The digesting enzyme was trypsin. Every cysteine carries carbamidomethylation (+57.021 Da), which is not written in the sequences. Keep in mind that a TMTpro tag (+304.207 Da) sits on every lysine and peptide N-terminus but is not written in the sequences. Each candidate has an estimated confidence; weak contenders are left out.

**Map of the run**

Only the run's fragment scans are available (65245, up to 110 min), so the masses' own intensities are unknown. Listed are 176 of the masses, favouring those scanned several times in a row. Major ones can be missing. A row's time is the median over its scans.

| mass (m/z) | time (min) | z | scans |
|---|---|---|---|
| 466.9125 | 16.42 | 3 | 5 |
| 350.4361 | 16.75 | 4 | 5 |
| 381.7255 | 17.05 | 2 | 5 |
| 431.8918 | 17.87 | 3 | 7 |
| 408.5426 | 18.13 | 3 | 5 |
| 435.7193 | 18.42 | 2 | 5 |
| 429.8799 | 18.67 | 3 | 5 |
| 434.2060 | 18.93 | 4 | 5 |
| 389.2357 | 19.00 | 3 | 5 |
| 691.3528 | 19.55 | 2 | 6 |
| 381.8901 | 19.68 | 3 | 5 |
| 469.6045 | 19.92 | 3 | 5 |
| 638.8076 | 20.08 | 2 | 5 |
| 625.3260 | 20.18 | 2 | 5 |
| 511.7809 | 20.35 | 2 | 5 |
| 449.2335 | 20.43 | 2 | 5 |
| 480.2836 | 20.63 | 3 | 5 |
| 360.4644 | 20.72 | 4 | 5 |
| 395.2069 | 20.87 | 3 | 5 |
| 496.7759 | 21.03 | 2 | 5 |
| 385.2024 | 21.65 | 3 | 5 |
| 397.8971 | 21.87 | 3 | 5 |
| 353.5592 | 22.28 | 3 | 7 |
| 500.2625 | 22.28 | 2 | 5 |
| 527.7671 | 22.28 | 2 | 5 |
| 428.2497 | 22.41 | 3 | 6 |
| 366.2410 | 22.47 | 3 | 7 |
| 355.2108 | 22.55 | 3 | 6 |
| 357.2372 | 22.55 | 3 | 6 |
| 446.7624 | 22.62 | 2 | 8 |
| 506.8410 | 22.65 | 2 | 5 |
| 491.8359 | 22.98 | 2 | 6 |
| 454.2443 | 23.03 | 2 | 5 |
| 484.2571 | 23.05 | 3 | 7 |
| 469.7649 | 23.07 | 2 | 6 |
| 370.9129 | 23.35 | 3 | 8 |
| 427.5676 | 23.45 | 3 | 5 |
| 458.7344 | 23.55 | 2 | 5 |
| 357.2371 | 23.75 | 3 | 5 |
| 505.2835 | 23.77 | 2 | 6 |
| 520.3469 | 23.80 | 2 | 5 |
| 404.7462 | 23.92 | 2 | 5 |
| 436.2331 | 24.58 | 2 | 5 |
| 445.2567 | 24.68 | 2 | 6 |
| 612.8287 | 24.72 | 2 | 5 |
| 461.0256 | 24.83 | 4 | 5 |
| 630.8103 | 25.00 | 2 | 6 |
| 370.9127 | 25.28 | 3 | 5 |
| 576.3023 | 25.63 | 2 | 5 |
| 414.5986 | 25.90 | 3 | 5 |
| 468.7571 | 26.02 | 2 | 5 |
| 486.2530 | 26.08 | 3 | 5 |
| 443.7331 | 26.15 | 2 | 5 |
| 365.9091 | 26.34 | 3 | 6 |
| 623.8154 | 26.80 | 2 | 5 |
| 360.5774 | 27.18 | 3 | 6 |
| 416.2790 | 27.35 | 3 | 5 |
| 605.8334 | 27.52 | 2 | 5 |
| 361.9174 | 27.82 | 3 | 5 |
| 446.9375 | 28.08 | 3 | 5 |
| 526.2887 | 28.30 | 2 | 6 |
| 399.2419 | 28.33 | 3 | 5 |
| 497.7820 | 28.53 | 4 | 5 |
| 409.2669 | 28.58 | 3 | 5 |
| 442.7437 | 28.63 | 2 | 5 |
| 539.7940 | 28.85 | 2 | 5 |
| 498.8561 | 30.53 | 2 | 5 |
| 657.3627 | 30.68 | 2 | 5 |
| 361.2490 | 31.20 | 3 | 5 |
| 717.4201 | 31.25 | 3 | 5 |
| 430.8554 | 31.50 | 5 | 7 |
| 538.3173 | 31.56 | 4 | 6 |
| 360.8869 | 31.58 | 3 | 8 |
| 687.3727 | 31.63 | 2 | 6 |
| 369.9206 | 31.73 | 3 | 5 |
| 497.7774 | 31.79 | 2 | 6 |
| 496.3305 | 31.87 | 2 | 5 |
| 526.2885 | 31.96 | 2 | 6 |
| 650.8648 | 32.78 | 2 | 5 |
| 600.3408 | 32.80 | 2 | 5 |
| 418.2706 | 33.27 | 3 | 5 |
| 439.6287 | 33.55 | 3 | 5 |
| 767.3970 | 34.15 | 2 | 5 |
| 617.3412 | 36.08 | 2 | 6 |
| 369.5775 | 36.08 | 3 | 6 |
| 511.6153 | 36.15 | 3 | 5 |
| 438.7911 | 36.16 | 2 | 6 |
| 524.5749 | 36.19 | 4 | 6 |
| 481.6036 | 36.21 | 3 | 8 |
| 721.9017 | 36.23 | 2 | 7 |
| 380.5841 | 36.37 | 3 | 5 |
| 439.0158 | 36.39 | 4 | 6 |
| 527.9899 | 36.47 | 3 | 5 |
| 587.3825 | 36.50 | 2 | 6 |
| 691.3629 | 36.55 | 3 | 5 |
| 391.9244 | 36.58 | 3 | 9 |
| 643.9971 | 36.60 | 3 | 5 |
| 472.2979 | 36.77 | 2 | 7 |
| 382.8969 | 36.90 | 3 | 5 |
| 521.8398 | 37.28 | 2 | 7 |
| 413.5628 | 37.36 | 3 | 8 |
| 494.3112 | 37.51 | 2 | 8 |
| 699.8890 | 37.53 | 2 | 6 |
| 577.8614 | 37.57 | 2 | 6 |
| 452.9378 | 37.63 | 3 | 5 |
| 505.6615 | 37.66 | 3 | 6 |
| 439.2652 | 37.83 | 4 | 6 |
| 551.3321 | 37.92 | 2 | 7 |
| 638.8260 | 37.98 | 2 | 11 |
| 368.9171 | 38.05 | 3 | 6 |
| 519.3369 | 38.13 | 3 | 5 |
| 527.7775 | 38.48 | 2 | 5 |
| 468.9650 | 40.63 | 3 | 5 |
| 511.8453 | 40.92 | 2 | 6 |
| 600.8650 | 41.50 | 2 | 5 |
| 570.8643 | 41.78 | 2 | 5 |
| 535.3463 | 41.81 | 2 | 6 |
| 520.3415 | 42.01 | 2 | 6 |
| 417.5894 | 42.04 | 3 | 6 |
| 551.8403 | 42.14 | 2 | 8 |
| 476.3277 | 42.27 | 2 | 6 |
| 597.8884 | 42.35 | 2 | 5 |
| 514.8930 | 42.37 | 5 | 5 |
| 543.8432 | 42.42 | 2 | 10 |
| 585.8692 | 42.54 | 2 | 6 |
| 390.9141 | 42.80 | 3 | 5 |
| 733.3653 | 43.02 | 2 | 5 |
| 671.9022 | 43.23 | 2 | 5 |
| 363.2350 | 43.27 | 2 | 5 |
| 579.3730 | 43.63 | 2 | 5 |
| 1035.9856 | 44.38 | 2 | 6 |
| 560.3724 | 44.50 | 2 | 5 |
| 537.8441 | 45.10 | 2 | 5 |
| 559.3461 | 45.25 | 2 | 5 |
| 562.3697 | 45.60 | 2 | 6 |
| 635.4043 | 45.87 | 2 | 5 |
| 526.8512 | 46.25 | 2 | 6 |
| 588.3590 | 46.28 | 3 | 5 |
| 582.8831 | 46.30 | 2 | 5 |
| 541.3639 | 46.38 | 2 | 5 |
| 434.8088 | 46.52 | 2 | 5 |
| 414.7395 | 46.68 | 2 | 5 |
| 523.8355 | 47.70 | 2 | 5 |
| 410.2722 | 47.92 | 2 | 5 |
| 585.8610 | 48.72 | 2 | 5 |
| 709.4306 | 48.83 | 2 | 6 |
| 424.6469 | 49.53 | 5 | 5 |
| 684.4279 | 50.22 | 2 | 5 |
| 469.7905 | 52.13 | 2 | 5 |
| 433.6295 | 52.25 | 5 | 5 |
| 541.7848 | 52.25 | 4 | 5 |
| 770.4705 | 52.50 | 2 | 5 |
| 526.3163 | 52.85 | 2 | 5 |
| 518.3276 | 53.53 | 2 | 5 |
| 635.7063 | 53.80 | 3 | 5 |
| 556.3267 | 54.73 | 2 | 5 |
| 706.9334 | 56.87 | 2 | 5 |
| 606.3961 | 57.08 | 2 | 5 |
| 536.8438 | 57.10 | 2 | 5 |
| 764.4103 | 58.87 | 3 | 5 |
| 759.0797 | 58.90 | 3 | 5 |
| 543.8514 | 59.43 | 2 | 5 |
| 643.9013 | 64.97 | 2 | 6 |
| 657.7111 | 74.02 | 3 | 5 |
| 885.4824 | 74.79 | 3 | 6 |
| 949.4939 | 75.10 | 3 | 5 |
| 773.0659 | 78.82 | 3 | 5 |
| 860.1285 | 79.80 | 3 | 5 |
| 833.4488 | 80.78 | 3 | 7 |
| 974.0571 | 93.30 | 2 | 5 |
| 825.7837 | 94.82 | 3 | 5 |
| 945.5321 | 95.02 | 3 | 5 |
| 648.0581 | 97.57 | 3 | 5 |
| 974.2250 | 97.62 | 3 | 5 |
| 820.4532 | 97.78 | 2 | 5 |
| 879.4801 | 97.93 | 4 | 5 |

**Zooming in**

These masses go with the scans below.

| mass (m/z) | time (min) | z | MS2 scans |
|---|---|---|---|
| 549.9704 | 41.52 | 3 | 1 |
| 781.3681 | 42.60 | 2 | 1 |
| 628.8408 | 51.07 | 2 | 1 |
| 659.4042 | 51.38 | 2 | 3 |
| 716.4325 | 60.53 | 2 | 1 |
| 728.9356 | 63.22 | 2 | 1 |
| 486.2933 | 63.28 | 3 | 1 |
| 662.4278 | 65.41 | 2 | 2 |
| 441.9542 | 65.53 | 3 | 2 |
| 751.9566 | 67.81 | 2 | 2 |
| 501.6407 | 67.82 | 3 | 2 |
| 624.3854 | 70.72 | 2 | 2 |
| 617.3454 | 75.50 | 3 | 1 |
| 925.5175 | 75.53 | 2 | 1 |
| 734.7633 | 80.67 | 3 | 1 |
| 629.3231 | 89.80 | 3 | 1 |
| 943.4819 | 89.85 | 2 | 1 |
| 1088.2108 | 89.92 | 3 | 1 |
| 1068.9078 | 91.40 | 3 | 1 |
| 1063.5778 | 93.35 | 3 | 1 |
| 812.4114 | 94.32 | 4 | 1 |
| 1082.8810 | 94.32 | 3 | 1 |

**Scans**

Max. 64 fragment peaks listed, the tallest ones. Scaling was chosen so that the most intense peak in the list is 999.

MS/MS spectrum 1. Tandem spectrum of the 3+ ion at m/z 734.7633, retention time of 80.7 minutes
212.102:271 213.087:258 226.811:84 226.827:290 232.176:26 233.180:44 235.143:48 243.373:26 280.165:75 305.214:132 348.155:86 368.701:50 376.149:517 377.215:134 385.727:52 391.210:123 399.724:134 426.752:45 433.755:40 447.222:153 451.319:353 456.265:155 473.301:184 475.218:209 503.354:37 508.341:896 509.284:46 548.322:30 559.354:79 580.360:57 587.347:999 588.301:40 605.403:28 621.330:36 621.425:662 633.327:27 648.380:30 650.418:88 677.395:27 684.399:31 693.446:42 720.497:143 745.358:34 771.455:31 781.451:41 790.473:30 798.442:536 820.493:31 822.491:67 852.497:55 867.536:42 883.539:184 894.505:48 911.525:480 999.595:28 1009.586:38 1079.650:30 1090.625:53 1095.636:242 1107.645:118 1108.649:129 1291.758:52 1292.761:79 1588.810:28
Peak assignments:
* 587.347 = b3
* 508.341 = y2
* 621.425 = y3
* 798.442 = b5
* 376.149 = internal PDY
* 911.525 = b6
* 451.319 = y1
* 212.102 = internal NP
* 213.087 = internal PD
* 1095.636 = y7
* 475.218 = internal VPDY
* 473.301 = b2
* 720.497 = y4
* 305.214 = intact tag
* 1108.649 = b8 isotope
* 1107.645 = b8
* 1292.761 = y9 isotope
* 559.354 = a3
* 1090.625 = b8-NH3
* 1291.758 = y9
* 894.505 = b6-NH3
* 588.301 = internal PDYVL
* 684.399 = b4
* 1079.650 = a8
* 548.322 = y7^2
Proposed sequence: PANPNIPVPDYVLGK
Est. probability: 0.99

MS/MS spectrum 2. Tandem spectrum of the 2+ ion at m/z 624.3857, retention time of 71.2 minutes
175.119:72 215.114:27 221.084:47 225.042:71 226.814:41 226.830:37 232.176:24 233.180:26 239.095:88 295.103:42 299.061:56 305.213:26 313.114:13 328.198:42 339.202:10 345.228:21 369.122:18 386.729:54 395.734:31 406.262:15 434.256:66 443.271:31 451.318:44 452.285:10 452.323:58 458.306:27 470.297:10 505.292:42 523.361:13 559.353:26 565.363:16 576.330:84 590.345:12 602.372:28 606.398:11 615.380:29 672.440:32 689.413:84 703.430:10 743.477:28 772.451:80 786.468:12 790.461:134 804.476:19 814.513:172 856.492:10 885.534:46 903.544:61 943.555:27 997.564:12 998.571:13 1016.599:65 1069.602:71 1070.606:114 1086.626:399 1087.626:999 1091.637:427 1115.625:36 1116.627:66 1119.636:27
Peak assignments:
* 814.513 = y8
* 790.461 = b5
* 576.330 = b3
* 689.413 = b4
* 772.451 = b5-H2O
* 175.119 = y1
* 434.256 = b1
* 903.544 = b6
* 885.534 = b6-H2O
* 328.198 = y3-NH3
* 505.292 = b2
* 672.440 = y6
* 615.380 = p-H2O^2
* 743.477 = y7
* 215.114 = y2-NH3
* 458.306 = y4
* 305.213 = intact tag
* 559.353 = y5
* 345.228 = y3
* 406.262 = a1
Proposed sequence: EAALTLLGR
Est. probability: 0.99

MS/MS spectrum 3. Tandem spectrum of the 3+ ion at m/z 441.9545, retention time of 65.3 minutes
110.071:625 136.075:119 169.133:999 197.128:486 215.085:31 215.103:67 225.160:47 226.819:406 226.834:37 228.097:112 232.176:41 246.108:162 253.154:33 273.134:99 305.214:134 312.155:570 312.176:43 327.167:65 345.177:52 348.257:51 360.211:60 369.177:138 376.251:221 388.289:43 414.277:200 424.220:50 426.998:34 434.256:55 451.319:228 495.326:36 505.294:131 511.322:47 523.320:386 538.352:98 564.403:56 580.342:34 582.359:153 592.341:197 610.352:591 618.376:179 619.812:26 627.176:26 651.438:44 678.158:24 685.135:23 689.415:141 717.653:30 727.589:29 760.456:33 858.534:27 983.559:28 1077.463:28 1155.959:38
Peak assignments:
* 451.319 = y1
* 618.376 = b3
* 689.415 = b4
* 305.214 = intact tag
* 505.294 = b2
* 564.403 = y2
* 434.256 = b1
* 760.456 = b5
Proposed sequence: EALAALK
Est. probability: 0.85
Next best: something else [0.15]

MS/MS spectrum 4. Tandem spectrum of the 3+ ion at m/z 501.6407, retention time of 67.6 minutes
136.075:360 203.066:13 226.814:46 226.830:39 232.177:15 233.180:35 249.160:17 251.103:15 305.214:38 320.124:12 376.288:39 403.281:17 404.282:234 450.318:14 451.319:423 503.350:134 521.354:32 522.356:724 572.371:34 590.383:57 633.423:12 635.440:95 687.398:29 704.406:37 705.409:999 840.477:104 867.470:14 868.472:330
Peak assignments:
* 705.409 = b4
* 522.356 = y2
* 451.319 = y1
* 136.075 = immonium Y
* 868.472 = b5
* 404.282 = b1
* 503.350 = b2
* 840.477 = a5
* 635.440 = y3
* 590.383 = b3
* 376.288 = a1
* 305.214 = intact tag
* 572.371 = b3-H2O
* 687.398 = b4-H2O
* 203.066 = internal SD
Proposed sequence: VVSDYLAK
Est. probability: 0.99

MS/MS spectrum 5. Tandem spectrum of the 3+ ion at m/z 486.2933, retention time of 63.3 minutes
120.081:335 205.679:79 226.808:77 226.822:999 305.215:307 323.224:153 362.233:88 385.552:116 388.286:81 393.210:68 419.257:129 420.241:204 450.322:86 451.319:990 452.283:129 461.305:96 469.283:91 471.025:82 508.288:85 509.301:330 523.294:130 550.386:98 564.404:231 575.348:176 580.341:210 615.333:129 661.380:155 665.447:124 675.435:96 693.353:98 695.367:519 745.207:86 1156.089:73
Peak assignments:
* 451.319 = y1
* 695.367 = b4
* 120.081 = immonium F
* 509.301 = b2
* 305.215 = intact tag
* 564.404 = y2
* 580.341 = b3
* 452.283 = b1
* 665.447 = y3
Proposed sequence: FGADPTLK
Est. probability: 0.99

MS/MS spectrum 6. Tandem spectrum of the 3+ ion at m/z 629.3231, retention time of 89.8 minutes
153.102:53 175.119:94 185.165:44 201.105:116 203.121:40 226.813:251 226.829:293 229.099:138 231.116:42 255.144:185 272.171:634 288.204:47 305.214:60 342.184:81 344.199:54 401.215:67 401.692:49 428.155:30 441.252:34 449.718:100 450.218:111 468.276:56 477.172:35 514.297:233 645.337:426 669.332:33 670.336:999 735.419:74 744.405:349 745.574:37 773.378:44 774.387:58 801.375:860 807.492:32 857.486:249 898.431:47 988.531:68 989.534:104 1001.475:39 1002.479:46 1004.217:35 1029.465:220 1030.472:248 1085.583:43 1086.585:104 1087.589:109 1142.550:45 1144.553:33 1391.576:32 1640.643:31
Peak assignments:
* 670.336 = b3
* 801.375 = b4
* 272.171 = y2
* 645.337 = y5
* 744.405 = y6
* 857.486 = y7
* 1030.472 = b6 isotope
* 514.297 = y4
* 1029.465 = b6
* 255.144 = y2-NH3
* 229.099 = internal MP
* 201.105 = internal MP-CO
* 175.119 = y1
* 342.184 = internal PML
* 988.531 = y8
* 401.215 = y3
* 305.214 = intact tag
* 468.276 = b1
* 344.199 = internal MLV
* 898.431 = b5
* 1002.479 = a6 isotope
* 1142.550 = b7
* 773.378 = a4
* 1085.583 = y9
* 231.116 = internal VM
* 203.121 = internal VM-CO
* 1001.475 = a6
* 441.252 = internal PMLV
Proposed sequence: YSDMPMLVMLEPR
Est. probability: 0.99

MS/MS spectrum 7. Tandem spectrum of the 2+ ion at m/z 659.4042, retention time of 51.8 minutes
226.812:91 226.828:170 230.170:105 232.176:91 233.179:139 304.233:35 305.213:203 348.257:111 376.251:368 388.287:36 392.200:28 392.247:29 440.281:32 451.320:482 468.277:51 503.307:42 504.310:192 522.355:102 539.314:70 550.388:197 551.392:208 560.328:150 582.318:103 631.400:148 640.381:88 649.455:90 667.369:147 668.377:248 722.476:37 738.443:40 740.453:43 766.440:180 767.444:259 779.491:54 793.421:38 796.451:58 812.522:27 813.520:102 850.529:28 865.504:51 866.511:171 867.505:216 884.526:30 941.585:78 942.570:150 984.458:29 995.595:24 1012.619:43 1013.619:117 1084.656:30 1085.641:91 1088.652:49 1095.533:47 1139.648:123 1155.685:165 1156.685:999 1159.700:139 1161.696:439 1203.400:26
Peak assignments:
* 451.320 = y1
* 376.251 = b1
* 305.213 = intact tag
* 942.570 = y6
* 348.257 = a1
* 522.355 = y2
* 539.314 = b2
* 796.451 = b5
* 779.491 = y5
* 722.476 = y4
Proposed sequence: AYGSLAK
Est. probability: 0.98

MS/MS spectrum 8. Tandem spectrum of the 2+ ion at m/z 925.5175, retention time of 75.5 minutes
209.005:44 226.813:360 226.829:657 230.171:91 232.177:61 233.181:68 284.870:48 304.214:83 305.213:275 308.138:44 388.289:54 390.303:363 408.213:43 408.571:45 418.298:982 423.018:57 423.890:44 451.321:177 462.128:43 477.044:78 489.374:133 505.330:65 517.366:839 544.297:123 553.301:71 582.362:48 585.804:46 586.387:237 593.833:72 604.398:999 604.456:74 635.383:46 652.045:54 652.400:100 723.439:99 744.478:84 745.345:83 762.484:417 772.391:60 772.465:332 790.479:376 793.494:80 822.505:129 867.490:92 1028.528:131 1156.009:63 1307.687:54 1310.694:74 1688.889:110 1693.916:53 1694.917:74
Peak assignments:
* 418.298 = b1
* 390.303 = a1
* 305.213 = intact tag
* 451.321 = y1
* 1028.528 = y6
* 822.505 = b5
* 652.400 = b3
* 723.439 = b4
* 505.330 = b2
* 582.362 = y2
Proposed sequence: LSFAVSEETMK
Est. probability: 0.99

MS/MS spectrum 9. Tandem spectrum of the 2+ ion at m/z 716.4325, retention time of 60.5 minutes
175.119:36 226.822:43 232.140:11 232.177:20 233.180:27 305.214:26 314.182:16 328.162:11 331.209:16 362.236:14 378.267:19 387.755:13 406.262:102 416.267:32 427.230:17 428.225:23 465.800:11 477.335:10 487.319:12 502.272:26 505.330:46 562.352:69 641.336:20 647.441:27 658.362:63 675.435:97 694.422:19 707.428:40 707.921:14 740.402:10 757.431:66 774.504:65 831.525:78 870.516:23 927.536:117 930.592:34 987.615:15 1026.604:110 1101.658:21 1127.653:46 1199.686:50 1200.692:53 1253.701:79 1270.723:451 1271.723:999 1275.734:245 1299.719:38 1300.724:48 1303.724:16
Peak assignments:
* 927.536 = y10
* 1026.604 = y11
* 406.262 = b1
* 675.435 = b4
* 831.525 = b6
* 562.352 = b3
* 757.431 = y8
* 774.504 = b5
* 658.362 = y7
* 505.330 = b2
* 707.428 = p-H2O^2
* 175.119 = y1
* 930.592 = b7
* 647.441 = a4
* 502.272 = y5
* 305.214 = intact tag
* 428.225 = y4-NH3
* 870.516 = y9
* 1101.658 = b9
* 641.336 = y7-NH3
* 378.267 = a1
* 331.209 = y3
* 314.182 = y3-NH3
* 987.615 = b8
* 707.921 = p-NH3^2
* 487.319 = b2-H2O
* 328.162 = internal GVGN
* 232.140 = y2
* 740.402 = y8-NH3
* 477.335 = a2
Proposed sequence: TVGIVGVGNVGR
Est. probability: 0.99

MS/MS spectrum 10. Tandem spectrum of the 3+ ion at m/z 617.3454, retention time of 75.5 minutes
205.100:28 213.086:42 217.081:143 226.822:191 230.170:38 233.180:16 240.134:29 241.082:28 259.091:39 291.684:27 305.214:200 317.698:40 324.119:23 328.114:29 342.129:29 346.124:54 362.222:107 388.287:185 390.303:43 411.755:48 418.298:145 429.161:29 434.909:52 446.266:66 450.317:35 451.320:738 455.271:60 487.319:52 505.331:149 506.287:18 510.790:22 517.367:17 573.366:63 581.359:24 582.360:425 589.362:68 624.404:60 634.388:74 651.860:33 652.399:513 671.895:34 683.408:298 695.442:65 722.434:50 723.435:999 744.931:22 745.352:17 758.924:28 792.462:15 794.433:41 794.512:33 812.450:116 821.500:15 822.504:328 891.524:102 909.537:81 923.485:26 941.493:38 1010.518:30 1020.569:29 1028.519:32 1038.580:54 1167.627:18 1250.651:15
Same neutral mass as scan 8, at another charge and at about the same time. Recurring here: that scan's b1, b2, b3, b4, b5, y1, y2 and y6.
Peak assignments:
* 723.435 = b4
* 451.320 = y1
* 652.399 = b3
* 582.360 = y2
* 822.504 = b5
* 683.408 = y3
* 305.214 = intact tag
* 505.331 = b2
* 418.298 = b1
* 217.081 = internal SE
* 812.450 = y4
* 891.524 = b6-H2O
* 909.537 = b6
* 634.388 = b3-H2O
* 695.442 = a4
* 624.404 = a3
* 346.124 = internal SEE
* 1038.580 = b7
* 487.319 = b2-H2O
* 390.303 = a1
* 794.433 = y4-H2O
* 259.091 = internal EE
* 941.493 = y5
* 794.512 = a5
* 1028.519 = y6
* 1010.518 = y6-H2O
* 328.114 = internal SEE-H2O
* 1020.569 = b7-H2O
* 241.082 = internal EE-H2O
* 291.684 = y2^2
* 923.485 = y5-H2O
* 1167.627 = b8
* 1250.651 = b9-H2O
Proposed sequence: LSFAVSEETMK
Est. probability: 0.99

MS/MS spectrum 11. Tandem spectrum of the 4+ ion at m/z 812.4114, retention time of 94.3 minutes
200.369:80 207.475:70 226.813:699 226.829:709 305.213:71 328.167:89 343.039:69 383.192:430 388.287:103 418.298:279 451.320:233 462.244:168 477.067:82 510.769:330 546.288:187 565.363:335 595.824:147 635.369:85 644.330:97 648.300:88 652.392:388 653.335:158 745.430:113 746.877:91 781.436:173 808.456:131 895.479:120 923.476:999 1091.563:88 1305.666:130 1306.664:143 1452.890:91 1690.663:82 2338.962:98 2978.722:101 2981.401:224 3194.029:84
Peak assignments:
* 923.476 = b5
* 383.192 = internal DPAV
* 652.392 = y3
* 565.363 = b2
* 418.298 = b1
* 451.320 = y1
* 781.436 = y4
* 1306.664 = b9 isotope
* 808.456 = b4
* 1305.666 = b9
* 895.479 = y5
* 1091.563 = b7
* 635.369 = y3-NH3
* 305.213 = intact tag
Proposed sequence: IFENDPAVDMVMTIVGNSNNESNK
Est. probability: 0.90

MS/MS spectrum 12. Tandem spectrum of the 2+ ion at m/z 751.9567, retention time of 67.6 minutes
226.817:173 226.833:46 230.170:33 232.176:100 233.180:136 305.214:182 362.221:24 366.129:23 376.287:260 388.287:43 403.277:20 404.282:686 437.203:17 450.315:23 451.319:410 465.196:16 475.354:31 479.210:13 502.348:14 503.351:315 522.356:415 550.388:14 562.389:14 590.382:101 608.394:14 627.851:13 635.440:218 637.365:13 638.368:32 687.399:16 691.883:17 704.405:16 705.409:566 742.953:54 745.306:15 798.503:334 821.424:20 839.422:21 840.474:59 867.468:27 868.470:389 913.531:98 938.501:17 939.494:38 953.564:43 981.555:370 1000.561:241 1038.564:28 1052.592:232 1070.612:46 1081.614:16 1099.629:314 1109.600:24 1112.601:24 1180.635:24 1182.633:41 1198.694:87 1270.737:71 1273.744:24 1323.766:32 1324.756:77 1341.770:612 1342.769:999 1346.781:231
Same neutral mass as scan 4, at another charge and at about the same time. The peaks in common include scan 4's b1, b2, b3, b4, b5, y1, y2 and y3.
Peak assignments:
* 404.282 = b1
* 705.409 = b4
* 522.356 = y2
* 451.319 = y1
* 868.470 = b5
* 981.555 = b6
* 798.503 = y4
* 503.351 = b2
* 1099.629 = y7
* 376.287 = a1
* 1000.561 = y6
* 1052.592 = b7
* 635.440 = y3
* 305.214 = intact tag
* 590.382 = b3
* 913.531 = y5
* 840.474 = a5
* 742.953 = p-H2O^2
* 953.564 = a6
* 475.354 = a2
* 366.129 = internal SDY
* 1081.614 = y7-H2O
* 465.196 = internal VSDY
* 687.399 = b4-H2O
* 562.389 = a3
* 479.210 = internal SDYL
Proposed sequence: VVSDYLAK
Est. probability: 0.99

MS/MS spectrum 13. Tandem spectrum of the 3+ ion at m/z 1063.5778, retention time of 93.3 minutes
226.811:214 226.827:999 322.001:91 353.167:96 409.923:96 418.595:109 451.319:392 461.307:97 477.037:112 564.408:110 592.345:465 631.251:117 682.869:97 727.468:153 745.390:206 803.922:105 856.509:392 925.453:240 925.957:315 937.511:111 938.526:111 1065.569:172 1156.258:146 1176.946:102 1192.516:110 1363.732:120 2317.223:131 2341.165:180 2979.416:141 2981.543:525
Peak assignments:
* 592.345 = b3
* 856.509 = y4
* 451.319 = y1
* 1065.569 = b7
* 727.468 = y3
* 1363.732 = b10
* 937.511 = b6
* 564.408 = y2
* 461.307 = b2
Proposed sequence: GVMPTFQGQLNENELSALVEYIK
Est. probability: 0.90

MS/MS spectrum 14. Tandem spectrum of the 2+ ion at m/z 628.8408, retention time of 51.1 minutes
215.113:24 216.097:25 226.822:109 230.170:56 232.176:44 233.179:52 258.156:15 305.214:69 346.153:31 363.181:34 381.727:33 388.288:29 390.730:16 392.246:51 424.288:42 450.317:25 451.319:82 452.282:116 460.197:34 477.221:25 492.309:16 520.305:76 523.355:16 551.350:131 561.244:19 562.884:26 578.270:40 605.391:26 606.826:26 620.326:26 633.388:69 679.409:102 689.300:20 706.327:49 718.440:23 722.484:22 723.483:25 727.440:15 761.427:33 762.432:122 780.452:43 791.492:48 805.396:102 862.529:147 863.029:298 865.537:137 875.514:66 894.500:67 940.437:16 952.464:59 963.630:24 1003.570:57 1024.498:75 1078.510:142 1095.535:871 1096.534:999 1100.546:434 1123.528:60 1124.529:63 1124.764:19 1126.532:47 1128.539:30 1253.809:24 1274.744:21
Peak assignments:
* 551.350 = b2
* 452.282 = b1
* 805.396 = y7
* 679.409 = b3
* 305.214 = intact tag
* 894.500 = b5
* 706.327 = y6
* 780.452 = b4
* 424.288 = a1
* 578.270 = y5
* 363.181 = y3
* 460.197 = y4-NH3
* 346.153 = y3-NH3
* 620.326 = p-NH3^2
* 477.221 = y4
* 215.113 = y2-NH3
* 689.300 = y6-NH3
* 561.244 = y5-NH3
* 523.355 = a2
Proposed sequence: FVQTNMGR
Est. probability: 0.99
Probable co-eluting peptide: SQIEIQKK [z=3] - y1 451.319, b2 520.305, b3 633.388, b4 762.432, b5 875.514, b6 1003.570, y4 1124.764, y5 1253.809

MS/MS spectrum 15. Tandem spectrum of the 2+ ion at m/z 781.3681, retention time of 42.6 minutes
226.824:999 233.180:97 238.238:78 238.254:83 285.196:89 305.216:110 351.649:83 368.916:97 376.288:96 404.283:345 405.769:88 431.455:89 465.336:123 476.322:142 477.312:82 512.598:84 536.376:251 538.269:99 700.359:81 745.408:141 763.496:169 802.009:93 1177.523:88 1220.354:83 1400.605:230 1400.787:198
Peak assignments: no assignments
Proposed sequence: unknown

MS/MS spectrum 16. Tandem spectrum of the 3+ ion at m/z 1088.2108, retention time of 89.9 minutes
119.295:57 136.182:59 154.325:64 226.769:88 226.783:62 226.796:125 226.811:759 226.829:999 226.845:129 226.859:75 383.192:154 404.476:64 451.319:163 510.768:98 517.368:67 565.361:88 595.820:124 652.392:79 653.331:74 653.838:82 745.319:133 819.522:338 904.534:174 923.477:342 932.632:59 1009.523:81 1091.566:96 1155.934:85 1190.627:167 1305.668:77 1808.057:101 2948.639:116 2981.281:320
Relative to scan 11, the neutral mass is about 15.99 Da heavier. Shared peaks include that scan's b2, b5, b7, b9, y1 and y3.
Peak assignments:
* 923.477 = b5
* 1190.627 = b8
* 451.319 = y1
* 1091.566 = b7
* 565.361 = b2
* 1009.523 = y6
* 652.392 = y3
* 1305.668 = b9
Proposed sequence: IFENDPAVDMVM[Oxidation]TIVGNSNNESNK
Est. probability: 0.50
Next best: IFENDPAVDM[Oxidation]VMTIVGNSNNESNK [0.40]

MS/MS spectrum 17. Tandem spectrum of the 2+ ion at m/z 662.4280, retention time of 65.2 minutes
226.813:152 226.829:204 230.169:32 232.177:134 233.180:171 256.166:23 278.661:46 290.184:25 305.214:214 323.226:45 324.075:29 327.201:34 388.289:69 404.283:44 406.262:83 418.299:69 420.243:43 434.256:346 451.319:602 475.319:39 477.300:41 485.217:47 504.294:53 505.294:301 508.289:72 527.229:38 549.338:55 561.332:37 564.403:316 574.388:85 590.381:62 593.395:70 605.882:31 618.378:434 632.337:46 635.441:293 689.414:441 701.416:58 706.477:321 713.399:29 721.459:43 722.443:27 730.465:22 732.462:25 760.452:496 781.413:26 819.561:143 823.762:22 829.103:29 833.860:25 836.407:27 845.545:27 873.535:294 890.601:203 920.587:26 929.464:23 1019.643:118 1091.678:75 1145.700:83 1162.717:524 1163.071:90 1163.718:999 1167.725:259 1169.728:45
Same neutral mass as scan 3, at another charge and at about the same time. Recurring here: scan 3's b1, b2, b3, b4, b5, y1 and y2.
Peak assignments:
* 451.319 = y1
* 760.452 = b5
* 689.414 = b4
* 618.378 = b3
* 434.256 = b1
* 706.477 = y4
* 564.403 = y2
* 505.294 = b2
* 873.535 = b6
* 635.441 = y3
* 305.214 = intact tag
* 890.601 = y6
* 819.561 = y5
* 406.262 = a1
* 590.381 = a3
* 477.300 = a2
* 327.201 = internal ALAA
* 845.545 = a6
* 256.166 = internal ALA
Proposed sequence: EALAALK
Est. probability: 0.95

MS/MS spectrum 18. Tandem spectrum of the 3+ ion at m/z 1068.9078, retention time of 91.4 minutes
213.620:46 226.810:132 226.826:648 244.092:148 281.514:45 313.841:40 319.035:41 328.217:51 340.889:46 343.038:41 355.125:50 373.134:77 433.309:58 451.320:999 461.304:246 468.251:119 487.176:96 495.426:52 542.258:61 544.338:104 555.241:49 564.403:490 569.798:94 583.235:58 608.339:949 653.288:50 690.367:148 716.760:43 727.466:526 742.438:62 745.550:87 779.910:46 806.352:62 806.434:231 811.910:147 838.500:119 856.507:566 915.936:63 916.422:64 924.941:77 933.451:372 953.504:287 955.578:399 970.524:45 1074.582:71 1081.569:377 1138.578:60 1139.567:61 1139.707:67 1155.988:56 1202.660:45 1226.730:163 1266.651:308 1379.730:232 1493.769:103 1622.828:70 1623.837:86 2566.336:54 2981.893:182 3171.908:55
Relative to scan 13, this peptide measures about 15.99 Da heavier. Recurring here: that scan's b2, y1, y2, y3 and y4. Moved by the same mass: that scan's b3 to 608.339, b6 to 953.504, b7 to 1081.569, b10 to 1379.730.
Peak assignments:
* 451.320 = y1
* 608.339 = b3
* 856.507 = y4
* 727.466 = y3
* 564.403 = y2
* 955.578 = y5
* 1081.569 = b7
* 1266.651 = b9
* 953.504 = b6
* 461.304 = b2
* 1379.730 = b10
* 806.434 = b5
* 1226.730 = y8
* 244.092 = internal NE
* 838.500 = y4-H2O
* 544.338 = b3-CH4SO
* 1493.769 = b11
* 487.176 = internal NENE
* 1623.837 = b12 isotope
* 373.134 = internal ENE
* 1074.582 = b8-CH4SO
* 1622.828 = b12
* 1139.707 = y7
* 742.438 = b5-CH4SO
* 1138.578 = b8
* 433.309 = a2
* 355.125 = internal ENE-H2O
Proposed sequence: GVM[Oxidation]PTFQGQLNENELSALVEYIK
Est. probability: 0.99

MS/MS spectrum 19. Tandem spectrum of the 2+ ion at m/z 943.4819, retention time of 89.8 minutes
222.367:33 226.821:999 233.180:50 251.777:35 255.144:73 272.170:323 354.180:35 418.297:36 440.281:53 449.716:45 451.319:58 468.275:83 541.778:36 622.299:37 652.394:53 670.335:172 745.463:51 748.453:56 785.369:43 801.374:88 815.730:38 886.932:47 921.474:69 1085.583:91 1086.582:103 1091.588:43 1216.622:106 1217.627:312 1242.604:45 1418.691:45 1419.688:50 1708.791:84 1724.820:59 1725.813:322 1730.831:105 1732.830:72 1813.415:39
The same neutral mass as scan 6, in a different charge state and at about the same time. Recurring here: scan 6's b1, b3, b4, y2 and y9.
Peak assignments:
* 272.170 = y2
* 670.335 = b3
* 1216.622 = y10
* 1086.582 = y9 isotope
* 1085.583 = y9
* 801.374 = b4
* 468.275 = b1
* 255.144 = y2-NH3
* 440.281 = a1
* 1419.688 = y12 isotope
* 1418.691 = y12
Proposed sequence: YSDMPMLVMLEPR
Est. probability: 0.90

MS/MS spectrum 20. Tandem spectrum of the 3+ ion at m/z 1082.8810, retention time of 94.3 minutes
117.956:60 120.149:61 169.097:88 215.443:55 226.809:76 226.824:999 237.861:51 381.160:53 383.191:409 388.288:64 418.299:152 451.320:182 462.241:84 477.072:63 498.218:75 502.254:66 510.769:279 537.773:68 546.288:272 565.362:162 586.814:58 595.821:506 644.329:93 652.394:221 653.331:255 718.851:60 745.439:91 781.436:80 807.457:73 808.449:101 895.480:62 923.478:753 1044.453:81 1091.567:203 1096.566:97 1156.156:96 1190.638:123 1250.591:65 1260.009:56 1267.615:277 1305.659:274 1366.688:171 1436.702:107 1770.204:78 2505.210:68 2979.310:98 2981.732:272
The same neutral mass as scan 11, in a different charge state and at about the same time. Recurring here: that scan's b4, b5, b7, b9, y1, y3, y4 and y5.
Peak assignments:
* 923.478 = b5
* 383.191 = internal DPAV
* 1267.615 = y9
* 1305.659 = b9
* 652.394 = y3
* 1091.567 = b7
* 451.320 = y1
* 1366.688 = y10
* 565.362 = b2
* 418.299 = b1
* 1190.638 = b8
* 1436.702 = b10
* 808.449 = b4
* 1096.566 = y7
* 781.436 = y4
* 1250.591 = y9-NH3
* 895.480 = y5
Proposed sequence: IFENDPAVDMVMTIVGNSNNESNK
Est. probability: 0.99

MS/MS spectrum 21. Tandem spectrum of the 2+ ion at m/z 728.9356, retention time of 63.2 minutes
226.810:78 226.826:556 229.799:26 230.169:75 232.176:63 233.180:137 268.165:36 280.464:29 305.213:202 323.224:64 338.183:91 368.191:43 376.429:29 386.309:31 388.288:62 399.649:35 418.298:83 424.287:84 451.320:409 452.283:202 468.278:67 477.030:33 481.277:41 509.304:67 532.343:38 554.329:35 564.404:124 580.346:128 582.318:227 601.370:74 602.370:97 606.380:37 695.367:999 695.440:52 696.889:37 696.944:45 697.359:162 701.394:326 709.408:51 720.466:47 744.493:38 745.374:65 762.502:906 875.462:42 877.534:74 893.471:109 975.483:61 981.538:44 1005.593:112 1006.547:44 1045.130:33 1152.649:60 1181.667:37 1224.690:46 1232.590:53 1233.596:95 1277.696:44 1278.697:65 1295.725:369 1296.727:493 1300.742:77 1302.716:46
Same neutral mass as scan 5, in a different charge state and at about the same time. The peaks in common include that scan's b1, b2, b3, b4, y1 and y2.
Peak assignments:
* 695.367 = b4
* 762.502 = y4
* 451.320 = y1
* 452.283 = b1
* 305.213 = intact tag
* 580.346 = b3
* 564.404 = y2
* 1005.593 = y7
* 893.471 = b6
* 424.287 = a1
* 877.534 = y5
* 509.304 = b2
* 1006.547 = b7
* 875.462 = b6-H2O
* 744.493 = y4-H2O
Proposed sequence: FGADPTLK
Est. probability: 0.99

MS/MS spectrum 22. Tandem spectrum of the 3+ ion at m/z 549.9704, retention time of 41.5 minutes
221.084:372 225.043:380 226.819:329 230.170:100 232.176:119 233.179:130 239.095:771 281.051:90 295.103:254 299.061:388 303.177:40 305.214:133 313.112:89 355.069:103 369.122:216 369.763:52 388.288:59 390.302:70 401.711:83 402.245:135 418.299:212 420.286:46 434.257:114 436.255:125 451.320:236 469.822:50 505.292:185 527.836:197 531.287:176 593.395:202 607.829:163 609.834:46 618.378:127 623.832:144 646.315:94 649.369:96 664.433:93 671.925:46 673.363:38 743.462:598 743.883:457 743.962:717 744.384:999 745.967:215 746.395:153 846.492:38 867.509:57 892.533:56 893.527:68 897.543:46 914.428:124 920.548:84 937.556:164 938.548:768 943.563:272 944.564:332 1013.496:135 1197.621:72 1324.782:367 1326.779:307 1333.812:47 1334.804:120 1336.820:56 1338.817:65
Peak assignments:
* 505.292 = b2
* 531.287 = y5
* 607.829 = y11^2
* 623.832 = b8^2
* 1013.496 = y9-NH3
* 402.245 = y4
* 305.214 = intact tag
* 618.378 = b3
* 914.428 = y8-NH3
* 434.257 = b1
* 646.315 = y6
* 401.711 = y7^2
* 1197.621 = y11-NH3
* 303.177 = y3
* 673.363 = b9^2
* 846.492 = b5
Proposed sequence: EAIVERDEVGAR
Est. probability: 0.90

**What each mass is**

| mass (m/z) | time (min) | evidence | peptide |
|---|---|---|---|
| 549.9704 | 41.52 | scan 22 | EAIVERDEVGAR |
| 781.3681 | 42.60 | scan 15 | unassigned |
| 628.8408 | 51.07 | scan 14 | FVQTNMGR |
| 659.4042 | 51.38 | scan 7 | AYGSLAK |
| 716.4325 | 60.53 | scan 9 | TVGIVGVGNVGR |
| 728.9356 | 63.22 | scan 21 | FGADPTLK |
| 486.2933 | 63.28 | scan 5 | FGADPTLK |
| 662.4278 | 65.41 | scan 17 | EALAALK |
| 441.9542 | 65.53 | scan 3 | EALAALK |
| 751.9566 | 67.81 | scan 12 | VVSDYLAK |
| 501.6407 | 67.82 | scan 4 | VVSDYLAK |
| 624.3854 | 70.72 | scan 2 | EAALTLLGR |
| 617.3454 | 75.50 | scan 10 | LSFAVSEETMK |
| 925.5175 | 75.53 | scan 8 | LSFAVSEETMK |
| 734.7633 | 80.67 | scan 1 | PANPNIPVPDYVLGK |
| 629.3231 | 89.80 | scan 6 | YSDMPMLVMLEPR |
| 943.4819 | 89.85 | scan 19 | YSDMPMLVMLEPR |
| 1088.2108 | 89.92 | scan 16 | IFENDPAVDMVM[Oxidation]TIVGNSNNESNK (site uncertain) |
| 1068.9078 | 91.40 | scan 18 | GVM[Oxidation]PTFQGQLNENELSALVEYIK |
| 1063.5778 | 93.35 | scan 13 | GVMPTFQGQLNENELSALVEYIK |
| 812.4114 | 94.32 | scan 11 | IFENDPAVDMVMTIVGNSNNESNK |
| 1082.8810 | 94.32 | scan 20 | IFENDPAVDMVMTIVGNSNNESNK |